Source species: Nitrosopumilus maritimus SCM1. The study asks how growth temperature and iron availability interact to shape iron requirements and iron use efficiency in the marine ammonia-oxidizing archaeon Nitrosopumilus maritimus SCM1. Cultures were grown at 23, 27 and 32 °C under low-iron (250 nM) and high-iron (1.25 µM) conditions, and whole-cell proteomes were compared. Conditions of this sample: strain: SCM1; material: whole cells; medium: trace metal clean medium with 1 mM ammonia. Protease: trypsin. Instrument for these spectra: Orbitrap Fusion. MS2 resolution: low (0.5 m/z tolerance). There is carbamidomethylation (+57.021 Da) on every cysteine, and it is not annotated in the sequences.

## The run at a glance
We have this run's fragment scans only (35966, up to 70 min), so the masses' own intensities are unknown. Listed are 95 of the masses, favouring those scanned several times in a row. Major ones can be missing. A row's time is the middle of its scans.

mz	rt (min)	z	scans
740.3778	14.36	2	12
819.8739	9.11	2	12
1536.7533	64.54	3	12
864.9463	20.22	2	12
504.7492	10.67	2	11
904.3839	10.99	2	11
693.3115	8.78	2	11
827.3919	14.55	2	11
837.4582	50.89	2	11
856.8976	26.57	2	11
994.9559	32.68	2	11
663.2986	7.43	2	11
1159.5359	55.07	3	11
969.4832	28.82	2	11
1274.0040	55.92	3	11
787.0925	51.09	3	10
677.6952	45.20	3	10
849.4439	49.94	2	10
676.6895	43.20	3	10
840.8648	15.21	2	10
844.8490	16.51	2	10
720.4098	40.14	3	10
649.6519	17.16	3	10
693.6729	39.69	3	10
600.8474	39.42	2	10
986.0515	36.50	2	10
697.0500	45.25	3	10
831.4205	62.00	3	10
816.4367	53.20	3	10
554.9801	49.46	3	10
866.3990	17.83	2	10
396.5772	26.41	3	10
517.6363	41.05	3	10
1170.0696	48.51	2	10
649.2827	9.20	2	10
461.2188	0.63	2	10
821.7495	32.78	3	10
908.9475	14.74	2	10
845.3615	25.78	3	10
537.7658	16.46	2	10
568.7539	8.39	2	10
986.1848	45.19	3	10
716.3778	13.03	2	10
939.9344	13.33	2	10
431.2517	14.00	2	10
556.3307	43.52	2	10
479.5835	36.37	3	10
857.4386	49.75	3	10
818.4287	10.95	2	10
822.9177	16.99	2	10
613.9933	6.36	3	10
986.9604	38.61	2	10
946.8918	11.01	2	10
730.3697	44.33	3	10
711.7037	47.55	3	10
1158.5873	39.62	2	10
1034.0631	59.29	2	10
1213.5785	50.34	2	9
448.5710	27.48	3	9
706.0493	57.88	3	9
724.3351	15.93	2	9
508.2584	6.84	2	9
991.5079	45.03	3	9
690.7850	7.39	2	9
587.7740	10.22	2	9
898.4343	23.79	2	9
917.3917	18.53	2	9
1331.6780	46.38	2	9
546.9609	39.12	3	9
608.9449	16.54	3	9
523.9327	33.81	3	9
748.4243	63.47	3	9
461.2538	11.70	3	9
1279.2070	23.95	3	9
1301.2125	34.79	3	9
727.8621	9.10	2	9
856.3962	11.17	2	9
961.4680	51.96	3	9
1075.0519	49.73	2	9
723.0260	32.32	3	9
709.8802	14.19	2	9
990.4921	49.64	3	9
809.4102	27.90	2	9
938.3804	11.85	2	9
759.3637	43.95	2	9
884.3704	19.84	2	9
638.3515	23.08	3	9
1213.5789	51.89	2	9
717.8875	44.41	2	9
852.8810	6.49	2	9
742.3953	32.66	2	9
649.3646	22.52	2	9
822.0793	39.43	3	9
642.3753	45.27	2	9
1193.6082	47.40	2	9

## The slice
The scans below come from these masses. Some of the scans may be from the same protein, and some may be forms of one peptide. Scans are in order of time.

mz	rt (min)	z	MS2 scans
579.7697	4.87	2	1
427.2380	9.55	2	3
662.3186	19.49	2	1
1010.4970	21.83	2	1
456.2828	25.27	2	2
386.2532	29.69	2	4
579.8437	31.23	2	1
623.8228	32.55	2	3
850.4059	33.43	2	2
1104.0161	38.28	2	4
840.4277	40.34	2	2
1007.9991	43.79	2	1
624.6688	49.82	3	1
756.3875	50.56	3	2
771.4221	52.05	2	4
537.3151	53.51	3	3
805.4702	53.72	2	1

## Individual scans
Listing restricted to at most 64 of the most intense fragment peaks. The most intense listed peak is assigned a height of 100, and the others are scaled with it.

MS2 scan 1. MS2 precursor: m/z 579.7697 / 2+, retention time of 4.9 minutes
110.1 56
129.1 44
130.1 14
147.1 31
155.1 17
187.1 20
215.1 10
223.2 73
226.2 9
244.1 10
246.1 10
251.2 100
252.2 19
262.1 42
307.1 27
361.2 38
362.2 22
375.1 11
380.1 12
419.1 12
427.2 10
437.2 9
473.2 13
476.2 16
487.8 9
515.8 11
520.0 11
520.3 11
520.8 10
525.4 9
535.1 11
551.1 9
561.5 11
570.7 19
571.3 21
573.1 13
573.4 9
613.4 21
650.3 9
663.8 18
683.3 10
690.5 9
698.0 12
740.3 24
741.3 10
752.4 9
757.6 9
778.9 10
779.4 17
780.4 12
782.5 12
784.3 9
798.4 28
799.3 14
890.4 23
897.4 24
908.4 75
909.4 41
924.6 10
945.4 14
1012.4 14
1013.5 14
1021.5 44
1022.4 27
Peptide: HLESSEDVDK, 99%
Peak annotations: 147.1 -> y1, 262.1 -> y2, 361.2 -> y3, 476.2 -> y4, 779.4 -> y7, 908.4 -> y8, 1021.5 -> y9, 251.2 -> b2, 380.1 -> b3, 683.3 -> b6, 798.4 -> b7, 897.4 -> b8, 1012.4 -> b9, 129.1 -> y1-H2O, 244.1 -> y2-H2O, 890.4 -> y8-H2O, 223.2 -> a2, 570.7 -> prec-H2O 2+, 799.3 -> b7 isotope, 909.4 -> y8 isotope, 1022.4 -> y9 isotope

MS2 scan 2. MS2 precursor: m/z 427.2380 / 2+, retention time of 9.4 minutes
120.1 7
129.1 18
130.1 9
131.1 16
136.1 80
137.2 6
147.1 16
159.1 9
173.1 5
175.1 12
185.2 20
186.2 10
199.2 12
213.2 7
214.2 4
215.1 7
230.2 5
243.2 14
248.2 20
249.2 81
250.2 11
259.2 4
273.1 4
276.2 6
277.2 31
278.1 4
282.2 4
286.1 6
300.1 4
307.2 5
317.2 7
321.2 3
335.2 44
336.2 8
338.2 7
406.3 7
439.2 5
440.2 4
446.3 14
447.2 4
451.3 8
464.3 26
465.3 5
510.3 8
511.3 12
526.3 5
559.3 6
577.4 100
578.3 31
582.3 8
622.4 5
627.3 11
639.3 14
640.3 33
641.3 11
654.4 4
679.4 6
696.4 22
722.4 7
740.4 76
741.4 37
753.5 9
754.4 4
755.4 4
Peptide: IYLESTK, 99%
Peak annotations: 147.1 -> y1, 248.2 -> y2, 335.2 -> y3, 464.3 -> y4, 577.4 -> y5, 740.4 -> y6, 277.2 -> b2, 129.1 -> y1-H2O, 230.2 -> y2-H2O, 317.2 -> y3-H2O, 446.3 -> y4-H2O, 559.3 -> y5-H2O, 722.4 -> y6-H2O, 259.2 -> b2-H2O, 249.2 -> a2, 136.1 -> imm(Y), 465.3 -> y4 isotope, 578.3 -> y5 isotope, 741.4 -> y6 isotope

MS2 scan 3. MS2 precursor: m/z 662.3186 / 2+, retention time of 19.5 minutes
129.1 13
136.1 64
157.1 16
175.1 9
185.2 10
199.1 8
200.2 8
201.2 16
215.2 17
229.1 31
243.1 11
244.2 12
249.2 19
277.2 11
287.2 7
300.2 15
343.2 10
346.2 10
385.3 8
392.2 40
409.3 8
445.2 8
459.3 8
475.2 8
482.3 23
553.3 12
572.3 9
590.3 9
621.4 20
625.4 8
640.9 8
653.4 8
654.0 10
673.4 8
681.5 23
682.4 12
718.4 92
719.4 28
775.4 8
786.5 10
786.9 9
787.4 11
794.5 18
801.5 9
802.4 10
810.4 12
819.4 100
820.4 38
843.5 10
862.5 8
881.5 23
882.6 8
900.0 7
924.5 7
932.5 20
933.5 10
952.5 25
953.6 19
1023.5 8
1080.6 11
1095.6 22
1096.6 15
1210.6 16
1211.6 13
Peptide: IDYITPNMNDK, 99%
Peak annotations: 621.4 -> y5, 718.4 -> y6, 819.4 -> y7, 932.5 -> y8, 1095.6 -> y9, 1210.6 -> y10, 229.1 -> b2, 392.2 -> b3, 129.1 -> y1-H2O, 244.2 -> y2-H2O, 801.5 -> y7-H2O, 802.4 -> y7-NH3, 201.2 -> a2, 653.4 -> prec-H2O 2+, 136.1 -> imm(Y), 719.4 -> y6 isotope, 820.4 -> y7 isotope, 933.5 -> y8 isotope, 1096.6 -> y9 isotope, 1211.6 -> y10 isotope

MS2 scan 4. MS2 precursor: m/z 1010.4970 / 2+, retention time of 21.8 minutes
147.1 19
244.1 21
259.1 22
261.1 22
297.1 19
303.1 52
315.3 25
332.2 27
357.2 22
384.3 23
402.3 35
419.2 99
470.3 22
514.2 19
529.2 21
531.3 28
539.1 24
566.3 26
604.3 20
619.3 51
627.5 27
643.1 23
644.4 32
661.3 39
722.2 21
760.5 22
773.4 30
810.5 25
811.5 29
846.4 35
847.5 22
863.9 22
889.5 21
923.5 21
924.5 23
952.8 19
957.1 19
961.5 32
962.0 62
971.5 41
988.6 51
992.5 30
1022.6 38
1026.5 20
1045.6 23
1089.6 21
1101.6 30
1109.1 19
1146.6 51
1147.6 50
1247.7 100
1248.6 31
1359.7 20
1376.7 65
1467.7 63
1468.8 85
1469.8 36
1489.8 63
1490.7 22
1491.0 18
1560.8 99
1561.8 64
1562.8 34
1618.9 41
Peptide: SSQVELETGQDNISISANK, 99%
Peak annotations: 261.1 -> y2, 332.2 -> y3, 419.2 -> y4, 619.3 -> y6, 846.4 -> y8, 961.5 -> y9, 1089.6 -> y10, 1146.6 -> y11, 1247.7 -> y12, 1376.7 -> y13, 1489.8 -> y14, 1618.9 -> y15, 923.5 -> y17 2+, 303.1 -> b3, 402.3 -> b4, 531.3 -> b5, 644.4 -> b6, 773.4 -> b7, 244.1 -> y2-NH3, 315.3 -> y3-NH3, 1359.7 -> y13-NH3, 384.3 -> b4-H2O, 514.2 -> b5-NH3, 627.5 -> b6-NH3, 147.1 -> a2 or y1, 847.5 -> y8 isotope, 1248.6 -> y12 isotope, 1490.7 -> y14 isotope

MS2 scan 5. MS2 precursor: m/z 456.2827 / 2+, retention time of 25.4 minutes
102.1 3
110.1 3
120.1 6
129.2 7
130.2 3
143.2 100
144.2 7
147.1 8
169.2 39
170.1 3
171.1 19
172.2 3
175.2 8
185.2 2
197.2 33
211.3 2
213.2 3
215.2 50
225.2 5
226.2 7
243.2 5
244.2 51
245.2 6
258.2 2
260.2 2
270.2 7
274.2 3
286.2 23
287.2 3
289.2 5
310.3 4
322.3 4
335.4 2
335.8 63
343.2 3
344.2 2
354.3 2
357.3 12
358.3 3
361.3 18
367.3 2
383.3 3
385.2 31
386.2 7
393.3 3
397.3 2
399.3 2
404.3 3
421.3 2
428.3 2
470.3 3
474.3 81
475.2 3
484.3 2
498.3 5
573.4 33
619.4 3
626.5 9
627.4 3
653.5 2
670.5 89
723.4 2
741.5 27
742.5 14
Peptide: GIDGIVIPK, 99%
Peak annotations: 147.1 -> y1, 244.2 -> y2, 357.3 -> y3, 626.5 -> y6, 741.5 -> y7, 171.1 -> b2, 286.2 -> b3, 343.2 -> b4, 129.2 -> y1-H2O, 226.2 -> y2-H2O, 723.4 -> y7-H2O, 143.2 -> a2, 258.2 -> a3, 358.3 -> y3 isotope, 627.4 -> y6 isotope, 742.5 -> y7 isotope

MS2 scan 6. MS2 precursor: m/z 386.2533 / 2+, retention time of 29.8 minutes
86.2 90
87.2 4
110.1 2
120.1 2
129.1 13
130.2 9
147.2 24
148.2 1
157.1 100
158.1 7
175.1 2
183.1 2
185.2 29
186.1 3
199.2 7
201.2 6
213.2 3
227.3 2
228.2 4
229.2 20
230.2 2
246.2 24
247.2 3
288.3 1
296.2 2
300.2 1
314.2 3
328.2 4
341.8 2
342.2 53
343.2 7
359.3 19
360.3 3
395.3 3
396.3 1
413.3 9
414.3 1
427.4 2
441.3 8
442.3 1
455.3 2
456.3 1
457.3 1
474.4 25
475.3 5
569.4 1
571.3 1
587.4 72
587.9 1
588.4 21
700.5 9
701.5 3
Peptide: ALLDLVK, 99%
Peak annotations: 147.2 -> y1, 246.2 -> y2, 359.3 -> y3, 474.4 -> y4, 587.4 -> y5, 700.5 -> y6, 185.2 -> b2, 413.3 -> b4, 129.1 -> y1-H2O, 228.2 -> y2-H2O, 229.2 -> y2-NH3, 341.8 -> y6-H2O 2+, 395.3 -> b4-H2O, 157.1 -> a2, 86.2 -> imm(L/I), 360.3 -> y3 isotope, 414.3 -> b4 isotope, 475.3 -> y4 isotope, 701.5 -> y6 isotope

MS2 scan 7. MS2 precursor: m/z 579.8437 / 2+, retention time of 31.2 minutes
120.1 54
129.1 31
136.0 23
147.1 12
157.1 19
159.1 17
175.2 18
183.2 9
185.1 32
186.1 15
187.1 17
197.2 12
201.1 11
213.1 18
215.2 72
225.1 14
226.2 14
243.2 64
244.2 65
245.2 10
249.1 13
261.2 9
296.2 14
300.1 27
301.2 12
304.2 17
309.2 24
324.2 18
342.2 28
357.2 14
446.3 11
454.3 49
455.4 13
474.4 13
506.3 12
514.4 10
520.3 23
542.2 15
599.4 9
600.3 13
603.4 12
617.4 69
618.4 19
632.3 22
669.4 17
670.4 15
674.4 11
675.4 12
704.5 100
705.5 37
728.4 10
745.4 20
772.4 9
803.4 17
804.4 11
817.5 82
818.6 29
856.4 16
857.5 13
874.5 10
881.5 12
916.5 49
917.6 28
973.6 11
Peptide: ELVISYPLPK, 99%
Peak annotations: 147.1 -> y1, 244.2 -> y2, 357.2 -> y3, 454.3 -> y4, 617.4 -> y5, 309.2 -> y5 2+, 704.5 -> y6, 817.5 -> y7, 916.5 -> y8, 243.2 -> b2, 342.2 -> b3, 129.1 -> y1-H2O, 226.2 -> y2-H2O, 225.1 -> b2-H2O, 324.2 -> b3-H2O, 215.2 -> a2, 136.0 -> imm(Y), 618.4 -> y5 isotope, 818.6 -> y7 isotope, 917.6 -> y8 isotope

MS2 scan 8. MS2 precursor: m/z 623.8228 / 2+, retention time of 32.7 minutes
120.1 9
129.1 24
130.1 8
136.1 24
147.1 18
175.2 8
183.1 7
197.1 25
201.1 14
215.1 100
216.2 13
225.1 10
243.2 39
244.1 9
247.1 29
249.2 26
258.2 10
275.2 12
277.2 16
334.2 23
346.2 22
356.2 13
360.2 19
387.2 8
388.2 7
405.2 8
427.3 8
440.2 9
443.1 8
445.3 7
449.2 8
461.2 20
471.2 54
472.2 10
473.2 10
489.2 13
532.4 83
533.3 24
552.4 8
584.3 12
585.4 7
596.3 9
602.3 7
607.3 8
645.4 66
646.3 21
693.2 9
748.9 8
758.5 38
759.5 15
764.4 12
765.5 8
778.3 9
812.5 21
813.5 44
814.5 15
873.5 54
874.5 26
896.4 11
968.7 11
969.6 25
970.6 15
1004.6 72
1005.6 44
Peptide: EIMDLIADAQK, 99%
Peak annotations: 147.1 -> y1, 275.2 -> y2, 461.2 -> y4, 532.4 -> y5, 645.4 -> y6, 758.5 -> y7, 873.5 -> y8, 1004.6 -> y9, 243.2 -> b2, 489.2 -> b4, 602.3 -> b5, 225.1 -> b2-H2O, 356.2 -> b3-H2O, 471.2 -> b4-H2O, 584.3 -> b5-H2O, 215.1 -> a2, 346.2 -> a3 or y3, 472.2 -> b4-H2O isotope, 533.3 -> y5 isotope, 646.3 -> y6 isotope, 759.5 -> y7 isotope, 874.5 -> y8 isotope, 1005.6 -> y9 isotope

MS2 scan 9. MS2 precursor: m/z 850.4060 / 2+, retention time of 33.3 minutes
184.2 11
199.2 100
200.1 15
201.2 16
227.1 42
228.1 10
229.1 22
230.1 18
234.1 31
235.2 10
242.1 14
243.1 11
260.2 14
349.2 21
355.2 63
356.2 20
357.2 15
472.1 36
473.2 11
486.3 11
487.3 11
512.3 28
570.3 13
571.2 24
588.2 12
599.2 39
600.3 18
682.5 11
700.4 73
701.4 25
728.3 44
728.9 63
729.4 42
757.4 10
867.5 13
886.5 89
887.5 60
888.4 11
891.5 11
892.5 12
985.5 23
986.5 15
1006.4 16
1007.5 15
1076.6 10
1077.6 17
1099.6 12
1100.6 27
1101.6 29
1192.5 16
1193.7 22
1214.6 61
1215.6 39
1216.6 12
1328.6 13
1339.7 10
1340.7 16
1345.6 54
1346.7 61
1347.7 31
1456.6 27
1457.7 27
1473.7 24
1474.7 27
Peptide: IIQMNDVWTSYDSK, 99%
Peak annotations: 234.1 -> y2, 349.2 -> y3, 512.3 -> y4, 599.2 -> y5, 700.4 -> y6, 886.5 -> y7, 985.5 -> y8, 1100.6 -> y9, 1214.6 -> y10, 1345.6 -> y11, 1473.7 -> y12, 227.1 -> b2, 355.2 -> b3, 486.3 -> b4, 600.3 -> b5, 1101.6 -> b9, 1328.6 -> y11-NH3, 1456.6 -> y12-NH3, 199.2 -> a2, 356.2 -> b3 isotope, 701.4 -> y6 isotope, 887.5 -> y7 isotope, 986.5 -> y8 isotope, 1215.6 -> y10 isotope, 1457.7 -> y12-NH3 isotope, 1474.7 -> y12 isotope

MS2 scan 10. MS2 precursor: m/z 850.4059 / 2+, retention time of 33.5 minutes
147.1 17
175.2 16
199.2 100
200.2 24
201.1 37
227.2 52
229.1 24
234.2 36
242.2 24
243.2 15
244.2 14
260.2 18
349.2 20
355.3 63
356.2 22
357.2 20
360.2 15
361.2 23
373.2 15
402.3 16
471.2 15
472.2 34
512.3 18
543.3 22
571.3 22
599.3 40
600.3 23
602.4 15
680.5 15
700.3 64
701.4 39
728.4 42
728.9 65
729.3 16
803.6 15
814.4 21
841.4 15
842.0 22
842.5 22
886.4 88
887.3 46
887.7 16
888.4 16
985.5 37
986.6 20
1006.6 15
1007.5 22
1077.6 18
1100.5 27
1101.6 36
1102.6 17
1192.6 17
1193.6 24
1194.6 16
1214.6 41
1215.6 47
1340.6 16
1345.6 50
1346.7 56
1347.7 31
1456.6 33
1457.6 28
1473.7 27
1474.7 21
Same precursor as scan 9 and at about the same time. The peaks in common include that scan's y5, y6, y7, y8, y9, y10, y11 and y12.
Peptide: IIQMNDVWTSYDSK, 99%
Peak annotations: 147.1 -> y1, 234.2 -> y2, 349.2 -> y3, 512.3 -> y4, 599.3 -> y5, 700.3 -> y6, 886.4 -> y7, 985.5 -> y8, 1100.5 -> y9, 1214.6 -> y10, 1345.6 -> y11, 1473.7 -> y12, 227.2 -> b2, 355.3 -> b3, 600.3 -> b5, 814.4 -> b7, 1101.6 -> b9, 1456.6 -> y12-NH3, 199.2 -> a2, 841.4 -> prec-H2O 2+, 356.2 -> b3 isotope, 887.3 -> y7 isotope, 986.6 -> y8 isotope, 1102.6 -> b9 isotope, 1457.6 -> y12-NH3 isotope, 1474.7 -> y12 isotope

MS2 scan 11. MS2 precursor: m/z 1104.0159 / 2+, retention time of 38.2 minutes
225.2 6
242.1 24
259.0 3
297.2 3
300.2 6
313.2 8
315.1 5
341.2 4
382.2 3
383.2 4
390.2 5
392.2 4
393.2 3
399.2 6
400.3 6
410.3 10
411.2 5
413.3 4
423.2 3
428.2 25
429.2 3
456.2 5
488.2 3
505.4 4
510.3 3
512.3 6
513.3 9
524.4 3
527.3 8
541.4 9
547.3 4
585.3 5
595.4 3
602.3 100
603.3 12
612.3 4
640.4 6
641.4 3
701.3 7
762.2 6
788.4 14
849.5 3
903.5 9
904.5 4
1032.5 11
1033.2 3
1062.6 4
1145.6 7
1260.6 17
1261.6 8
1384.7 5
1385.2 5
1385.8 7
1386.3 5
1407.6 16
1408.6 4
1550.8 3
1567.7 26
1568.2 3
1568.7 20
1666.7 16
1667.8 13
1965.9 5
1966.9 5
Peptide: LQADIVCFDLEDSVPDNEK, 99%
Peak annotations: 390.2 -> y3, 505.4 -> y4, 602.3 -> y5, 701.3 -> y6, 788.4 -> y7, 903.5 -> y8, 1032.5 -> y9, 1145.6 -> y10, 1260.6 -> y11, 1407.6 -> y12, 1567.7 -> y13, 1666.7 -> y14, 1965.9 -> y17, 242.1 -> b2, 313.2 -> b3, 428.2 -> b4, 541.4 -> b5, 640.4 -> b6, 1062.6 -> b9, 488.2 -> y4-NH3, 585.3 -> y5-NH3, 225.2 -> b2-NH3, 410.3 -> b4-H2O, 524.4 -> b5-NH3, 400.3 -> a4, 513.3 -> a5, 612.3 -> a6, 429.2 -> b4 isotope, 603.3 -> y5 isotope, 641.4 -> b6 isotope, 904.5 -> y8 isotope, 1261.6 -> y11 isotope, 1408.6 -> y12 isotope, 1667.8 -> y14 isotope, 1966.9 -> y17 isotope

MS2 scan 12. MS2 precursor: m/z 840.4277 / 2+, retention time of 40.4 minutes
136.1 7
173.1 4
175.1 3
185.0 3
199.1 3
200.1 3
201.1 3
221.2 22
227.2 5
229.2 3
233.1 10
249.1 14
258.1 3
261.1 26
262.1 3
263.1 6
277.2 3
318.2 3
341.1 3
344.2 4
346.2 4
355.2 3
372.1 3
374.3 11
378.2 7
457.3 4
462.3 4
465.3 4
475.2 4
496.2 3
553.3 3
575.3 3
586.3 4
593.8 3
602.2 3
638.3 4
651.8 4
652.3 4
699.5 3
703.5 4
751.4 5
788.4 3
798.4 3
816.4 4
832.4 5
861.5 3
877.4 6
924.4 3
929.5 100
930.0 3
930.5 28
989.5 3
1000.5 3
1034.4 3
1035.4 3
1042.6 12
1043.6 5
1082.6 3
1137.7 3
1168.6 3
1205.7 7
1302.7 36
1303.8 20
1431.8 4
Peptide: TFEPYIPEQITWR, 99%
Peak annotations: 175.1 -> y1, 462.3 -> y3, 575.3 -> y4, 703.5 -> y5, 832.4 -> y6, 929.5 -> y7, 465.3 -> y7 2+, 1042.6 -> y8, 1205.7 -> y9, 1302.7 -> y10, 1431.8 -> y11, 249.1 -> b2, 378.2 -> b3, 475.2 -> b4, 638.3 -> b5, 751.4 -> b6, 344.2 -> y2-NH3, 457.3 -> b4-H2O, 221.2 -> a2, 136.1 -> imm(Y), 1043.6 -> y8 isotope, 1303.8 -> y10 isotope

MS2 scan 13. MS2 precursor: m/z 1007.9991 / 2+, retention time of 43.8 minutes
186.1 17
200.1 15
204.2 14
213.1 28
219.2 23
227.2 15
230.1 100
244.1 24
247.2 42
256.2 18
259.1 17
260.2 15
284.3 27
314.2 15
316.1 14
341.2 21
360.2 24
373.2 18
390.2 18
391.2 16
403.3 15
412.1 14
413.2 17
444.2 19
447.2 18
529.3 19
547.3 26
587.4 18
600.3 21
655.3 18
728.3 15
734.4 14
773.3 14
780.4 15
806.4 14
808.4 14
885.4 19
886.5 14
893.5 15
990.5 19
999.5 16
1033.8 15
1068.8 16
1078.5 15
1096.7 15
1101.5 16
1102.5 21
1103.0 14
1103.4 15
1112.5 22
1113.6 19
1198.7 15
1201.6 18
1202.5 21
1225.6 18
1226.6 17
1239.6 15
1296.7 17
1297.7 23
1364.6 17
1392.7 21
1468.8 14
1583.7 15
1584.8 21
Peptide: VFLADGDALNLDSEYMIK as its M+1 isotope, 99%
Peak annotations: 885.4 -> y7, 1112.5 -> y9, 1225.6 -> y10, 1296.7 -> y11, 1468.8 -> y13, 1583.7 -> y14, 247.2 -> b2, 360.2 -> b3, 373.2 -> y3-H2O, 230.1 -> b2-NH3, 413.2 -> b4-H2O, 219.2 -> a2, 403.3 -> a4, 1113.6 -> y9 isotope

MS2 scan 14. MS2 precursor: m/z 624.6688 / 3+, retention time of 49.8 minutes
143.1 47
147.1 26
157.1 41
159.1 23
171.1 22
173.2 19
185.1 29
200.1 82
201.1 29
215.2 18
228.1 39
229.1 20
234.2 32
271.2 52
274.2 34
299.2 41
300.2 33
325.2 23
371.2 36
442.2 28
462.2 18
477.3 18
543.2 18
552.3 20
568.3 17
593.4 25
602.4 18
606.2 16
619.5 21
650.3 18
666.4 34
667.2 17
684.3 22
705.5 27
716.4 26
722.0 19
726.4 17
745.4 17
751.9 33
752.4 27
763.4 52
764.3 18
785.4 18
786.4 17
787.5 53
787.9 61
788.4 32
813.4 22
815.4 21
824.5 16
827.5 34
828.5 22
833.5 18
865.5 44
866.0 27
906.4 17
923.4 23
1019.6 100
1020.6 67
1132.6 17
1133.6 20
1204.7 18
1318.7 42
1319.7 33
Peptide: AAGVAAIDAIWQDLKDSK, 99%
Peak annotations: 147.1 -> y1, 234.2 -> y2, 477.3 -> y4, 705.5 -> y6, 833.5 -> y7, 1019.6 -> y8, 1132.6 -> y9, 602.4 -> y10 2+, 1318.7 -> y11, 716.4 -> y12 2+, 751.9 -> y13 2+, 787.5 -> y14 2+, 865.5 -> y16 2+, 143.1 -> b2, 200.1 -> b3, 299.2 -> b4, 815.4 -> y7-H2O, 593.4 -> y10-H2O 2+, 159.1 -> imm(W), 1020.6 -> y8 isotope, 1319.7 -> y11 isotope

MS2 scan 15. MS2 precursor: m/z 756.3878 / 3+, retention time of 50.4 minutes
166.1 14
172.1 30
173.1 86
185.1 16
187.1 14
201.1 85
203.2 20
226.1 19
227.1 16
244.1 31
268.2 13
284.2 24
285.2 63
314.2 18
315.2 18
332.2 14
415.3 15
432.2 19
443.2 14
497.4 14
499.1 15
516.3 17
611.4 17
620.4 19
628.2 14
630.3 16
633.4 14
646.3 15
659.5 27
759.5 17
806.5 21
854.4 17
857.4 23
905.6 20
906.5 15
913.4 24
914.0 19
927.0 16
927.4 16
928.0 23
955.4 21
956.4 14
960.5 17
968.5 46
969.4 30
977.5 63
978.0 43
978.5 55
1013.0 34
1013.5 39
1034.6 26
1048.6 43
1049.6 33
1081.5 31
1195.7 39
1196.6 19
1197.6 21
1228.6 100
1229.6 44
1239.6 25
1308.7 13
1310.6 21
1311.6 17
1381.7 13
Peptide: SIITGDGADELFAGYNFLVHK, 90%
Peak annotations: 284.2 -> y2, 1048.6 -> y9, 1195.7 -> y10, 1308.7 -> y11, 927.4 -> y17 2+, 201.1 -> b2, 314.2 -> b3, 415.3 -> b4, 960.5 -> y8-NH3, 173.1 -> a2, 977.5 -> y8 or y18 2+, 1049.6 -> y9 isotope, 1196.6 -> y10 isotope

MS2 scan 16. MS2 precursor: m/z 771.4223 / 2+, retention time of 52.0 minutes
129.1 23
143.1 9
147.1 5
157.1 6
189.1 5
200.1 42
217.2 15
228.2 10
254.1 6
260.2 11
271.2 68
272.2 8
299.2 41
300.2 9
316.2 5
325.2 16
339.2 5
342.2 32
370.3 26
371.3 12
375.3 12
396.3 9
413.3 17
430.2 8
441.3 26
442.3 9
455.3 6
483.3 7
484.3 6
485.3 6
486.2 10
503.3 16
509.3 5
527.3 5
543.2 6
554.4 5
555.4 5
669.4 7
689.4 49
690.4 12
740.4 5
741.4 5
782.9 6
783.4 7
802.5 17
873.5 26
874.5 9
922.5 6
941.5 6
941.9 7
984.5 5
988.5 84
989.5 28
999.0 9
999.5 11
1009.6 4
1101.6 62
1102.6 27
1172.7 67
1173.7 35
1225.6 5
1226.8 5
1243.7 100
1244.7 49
Against scan 14, the neutral mass is about 330.15 Da lighter. Recurring here: that scan's b2, b3, b4 and y1. Moved by the same mass: that scan's y6 to 375.3 (y3 here), y7 to 503.3 (y4 here), y8 to 689.4 (y5 here), y9 to 802.5 (y6 here), y11 to 988.5 (y8 here).
Peptide: AAGVAAIDAIWQDLK, 99%
Peak annotations: 147.1 -> y1, 260.2 -> y2, 375.3 -> y3, 503.3 -> y4, 689.4 -> y5, 802.5 -> y6, 873.5 -> y7, 988.5 -> y8, 1101.6 -> y9, 1172.7 -> y10, 1243.7 -> y11, 143.1 -> b2, 200.1 -> b3, 299.2 -> b4, 370.3 -> b5, 441.3 -> b6, 554.4 -> b7, 669.4 -> b8, 740.4 -> b9, 129.1 -> y1-H2O, 485.3 -> y4-H2O, 486.2 -> y4-NH3, 1225.6 -> y11-H2O, 1226.8 -> y11-NH3, 271.2 -> a4, 342.2 -> a5, 413.3 -> a6, 442.3 -> b6 isotope, 690.4 -> y5 isotope, 874.5 -> y7 isotope, 989.5 -> y8 isotope, 1102.6 -> y9 isotope, 1173.7 -> y10 isotope, 1244.7 -> y11 isotope

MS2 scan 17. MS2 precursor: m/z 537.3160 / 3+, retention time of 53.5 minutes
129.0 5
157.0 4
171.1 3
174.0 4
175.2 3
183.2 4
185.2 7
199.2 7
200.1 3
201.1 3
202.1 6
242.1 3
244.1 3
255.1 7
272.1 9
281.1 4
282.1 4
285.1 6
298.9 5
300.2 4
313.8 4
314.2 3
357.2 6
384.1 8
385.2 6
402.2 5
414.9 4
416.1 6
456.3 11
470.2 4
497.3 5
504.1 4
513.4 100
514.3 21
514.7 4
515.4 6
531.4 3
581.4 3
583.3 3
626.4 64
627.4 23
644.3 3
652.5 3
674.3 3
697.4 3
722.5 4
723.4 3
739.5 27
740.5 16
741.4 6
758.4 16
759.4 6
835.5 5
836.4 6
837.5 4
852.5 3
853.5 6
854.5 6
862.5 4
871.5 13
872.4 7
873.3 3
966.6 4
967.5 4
Peptide: NSTVLENILIGALPR, 99%
Peak annotations: 272.1 -> y2, 456.3 -> y4, 513.4 -> y5, 626.4 -> y6, 739.5 -> y7, 852.5 -> y8, 966.6 -> y9, 202.1 -> b2, 402.2 -> b4, 644.3 -> b6, 758.4 -> b7, 871.5 -> b8, 255.1 -> y2-NH3, 285.1 -> b3-H2O, 384.1 -> b4-H2O, 497.3 -> b5-H2O, 853.5 -> b8-H2O, 514.3 -> y5 isotope, 627.4 -> y6 isotope, 740.5 -> y7 isotope, 759.4 -> b7 isotope, 872.4 -> b8 isotope

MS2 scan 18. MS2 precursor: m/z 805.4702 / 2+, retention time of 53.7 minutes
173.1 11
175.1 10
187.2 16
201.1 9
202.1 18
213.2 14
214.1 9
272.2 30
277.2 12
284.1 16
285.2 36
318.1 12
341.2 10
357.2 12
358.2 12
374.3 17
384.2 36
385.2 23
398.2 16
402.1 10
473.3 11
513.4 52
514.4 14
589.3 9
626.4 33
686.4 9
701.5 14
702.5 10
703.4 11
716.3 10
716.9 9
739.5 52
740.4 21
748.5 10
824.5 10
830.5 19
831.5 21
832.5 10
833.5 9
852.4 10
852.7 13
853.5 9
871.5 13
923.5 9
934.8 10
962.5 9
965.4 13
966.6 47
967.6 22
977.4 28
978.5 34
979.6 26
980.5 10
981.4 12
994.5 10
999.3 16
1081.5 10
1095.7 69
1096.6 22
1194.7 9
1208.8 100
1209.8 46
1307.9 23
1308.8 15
The same neutral mass as scan 17, at another charge and at about the same time. Shared peaks include scan 17's b4, b8, y2, y5, y6, y7, y8 and y9.
Peptide: NSTVLENILIGALPR, 99%
Peak annotations: 175.1 -> y1, 272.2 -> y2, 513.4 -> y5, 626.4 -> y6, 739.5 -> y7, 852.7 -> y8, 966.6 -> y9, 1095.7 -> y10, 1208.8 -> y11, 1307.9 -> y12, 748.5 -> y14 2+, 202.1 -> b2, 402.1 -> b4, 871.5 -> b8, 285.2 -> b3-H2O, 384.2 -> b4-H2O, 374.3 -> a4, 385.2 -> y3 or b4-NH3, 514.4 -> y5 isotope, 1096.6 -> y10 isotope, 1209.8 -> y11 isotope, 1308.8 -> y12 isotope

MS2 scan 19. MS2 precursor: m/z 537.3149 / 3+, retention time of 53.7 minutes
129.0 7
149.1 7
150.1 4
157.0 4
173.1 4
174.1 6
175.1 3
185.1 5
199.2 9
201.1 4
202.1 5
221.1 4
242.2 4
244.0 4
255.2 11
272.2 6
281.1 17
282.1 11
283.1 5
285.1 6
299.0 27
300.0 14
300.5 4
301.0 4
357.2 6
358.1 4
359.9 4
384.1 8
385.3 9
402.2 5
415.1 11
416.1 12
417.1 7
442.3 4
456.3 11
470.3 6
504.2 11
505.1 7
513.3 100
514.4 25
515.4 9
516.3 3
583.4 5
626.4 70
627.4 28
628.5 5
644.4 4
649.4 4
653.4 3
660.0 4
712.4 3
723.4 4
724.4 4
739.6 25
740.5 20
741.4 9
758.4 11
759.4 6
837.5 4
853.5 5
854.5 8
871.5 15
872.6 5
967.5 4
The same neutral mass as scan 18, at another charge and at about the same time. The peaks in common include scan 18's b2, b4, b8, y2, y5, y6 and y7.
Peptide: NSTVLENILIGALPR, 99%
Peak annotations: 272.2 -> y2, 385.3 -> y3, 456.3 -> y4, 513.3 -> y5, 626.4 -> y6, 739.6 -> y7, 202.1 -> b2, 402.2 -> b4, 644.4 -> b6, 758.4 -> b7, 871.5 -> b8, 255.2 -> y2-NH3, 185.1 -> b2-NH3, 285.1 -> b3-H2O, 854.5 -> b8-NH3, 967.5 -> b9-NH3, 174.1 -> a2, 514.4 -> y5 isotope, 627.4 -> y6 isotope, 759.4 -> b7 isotope, 872.6 -> b8 isotope

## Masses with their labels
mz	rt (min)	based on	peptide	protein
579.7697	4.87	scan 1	HLESSEDVDK	SUF system FeS assembly protein, NifU family (A9A1A8)
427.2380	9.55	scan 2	IYLESTK	Citryl-CoA lyase (A9A639)
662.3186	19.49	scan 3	IDYITPNMNDK	ABC transporter related (A9A1D5)
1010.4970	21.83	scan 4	SSQVELETGQDNISISANK	Phosphate uptake regulator, PhoU (A9A2T6)
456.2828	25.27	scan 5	GIDGIVIPK	Citryl-CoA lyase (A9A639)
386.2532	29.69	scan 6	ALLDLVK	Citryl-CoA lyase (A9A639)
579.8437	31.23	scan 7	ELVISYPLPK	Phosphate uptake regulator, PhoU (A9A2T6)
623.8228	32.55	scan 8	EIMDLIADAQK	ABC transporter related (A9A1D5)
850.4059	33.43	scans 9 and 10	IIQMNDVWTSYDSK	ABC transporter related (A9A1D5)
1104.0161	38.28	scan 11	LQADIVCFDLEDSVPDNEK	Citryl-CoA lyase (A9A639)
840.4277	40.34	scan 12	TFEPYIPEQITWR	Asparagine synthase (A9A2C0)
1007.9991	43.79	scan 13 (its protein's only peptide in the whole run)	VFLADGDALNLDSEYMIK as its M+1 isotope	Radical SAM domain protein (A9A1X6) (rests on one peptide)
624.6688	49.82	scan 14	AAGVAAIDAIWQDLKDSK	Citryl-CoA lyase (A9A639)
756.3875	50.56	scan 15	SIITGDGADELFAGYNFLVHK	Asparagine synthase (A9A2C0)
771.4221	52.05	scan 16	AAGVAAIDAIWQDLK	Citryl-CoA lyase (A9A639)
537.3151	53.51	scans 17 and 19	NSTVLENILIGALPR	ABC transporter related (A9A1D5)
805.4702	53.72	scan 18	NSTVLENILIGALPR	ABC transporter related (A9A1D5)

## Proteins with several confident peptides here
- Scans 2, 5, 6, 11, 14 and 16: 6 peptides of Citryl-CoA lyase (Nmar_1621, A9A639). These scans cover residues 25-43, 87-95, 184-201, 249-255 and 278-284 of its 284 residues.
- Scans 3, 8, 9, 10, 17, 18 and 19: 4 peptides of ABC transporter related (Nmar_0874, A9A1D5). These scans cover residues 20-33, 80-90, 111-125 and 201-211 of its 276 residues.
- Scans 4 and 7: 2 peptides of Phosphate uptake regulator, PhoU (Nmar_1717, A9A2T6). These scans cover residues 32-50 and 57-66 of its 326 residues.
- Scans 12 and 15: 2 peptides of Asparagine synthase (Nmar_0935, A9A2C0). These scans cover residues 147-167 and 236-248 of its 339 residues.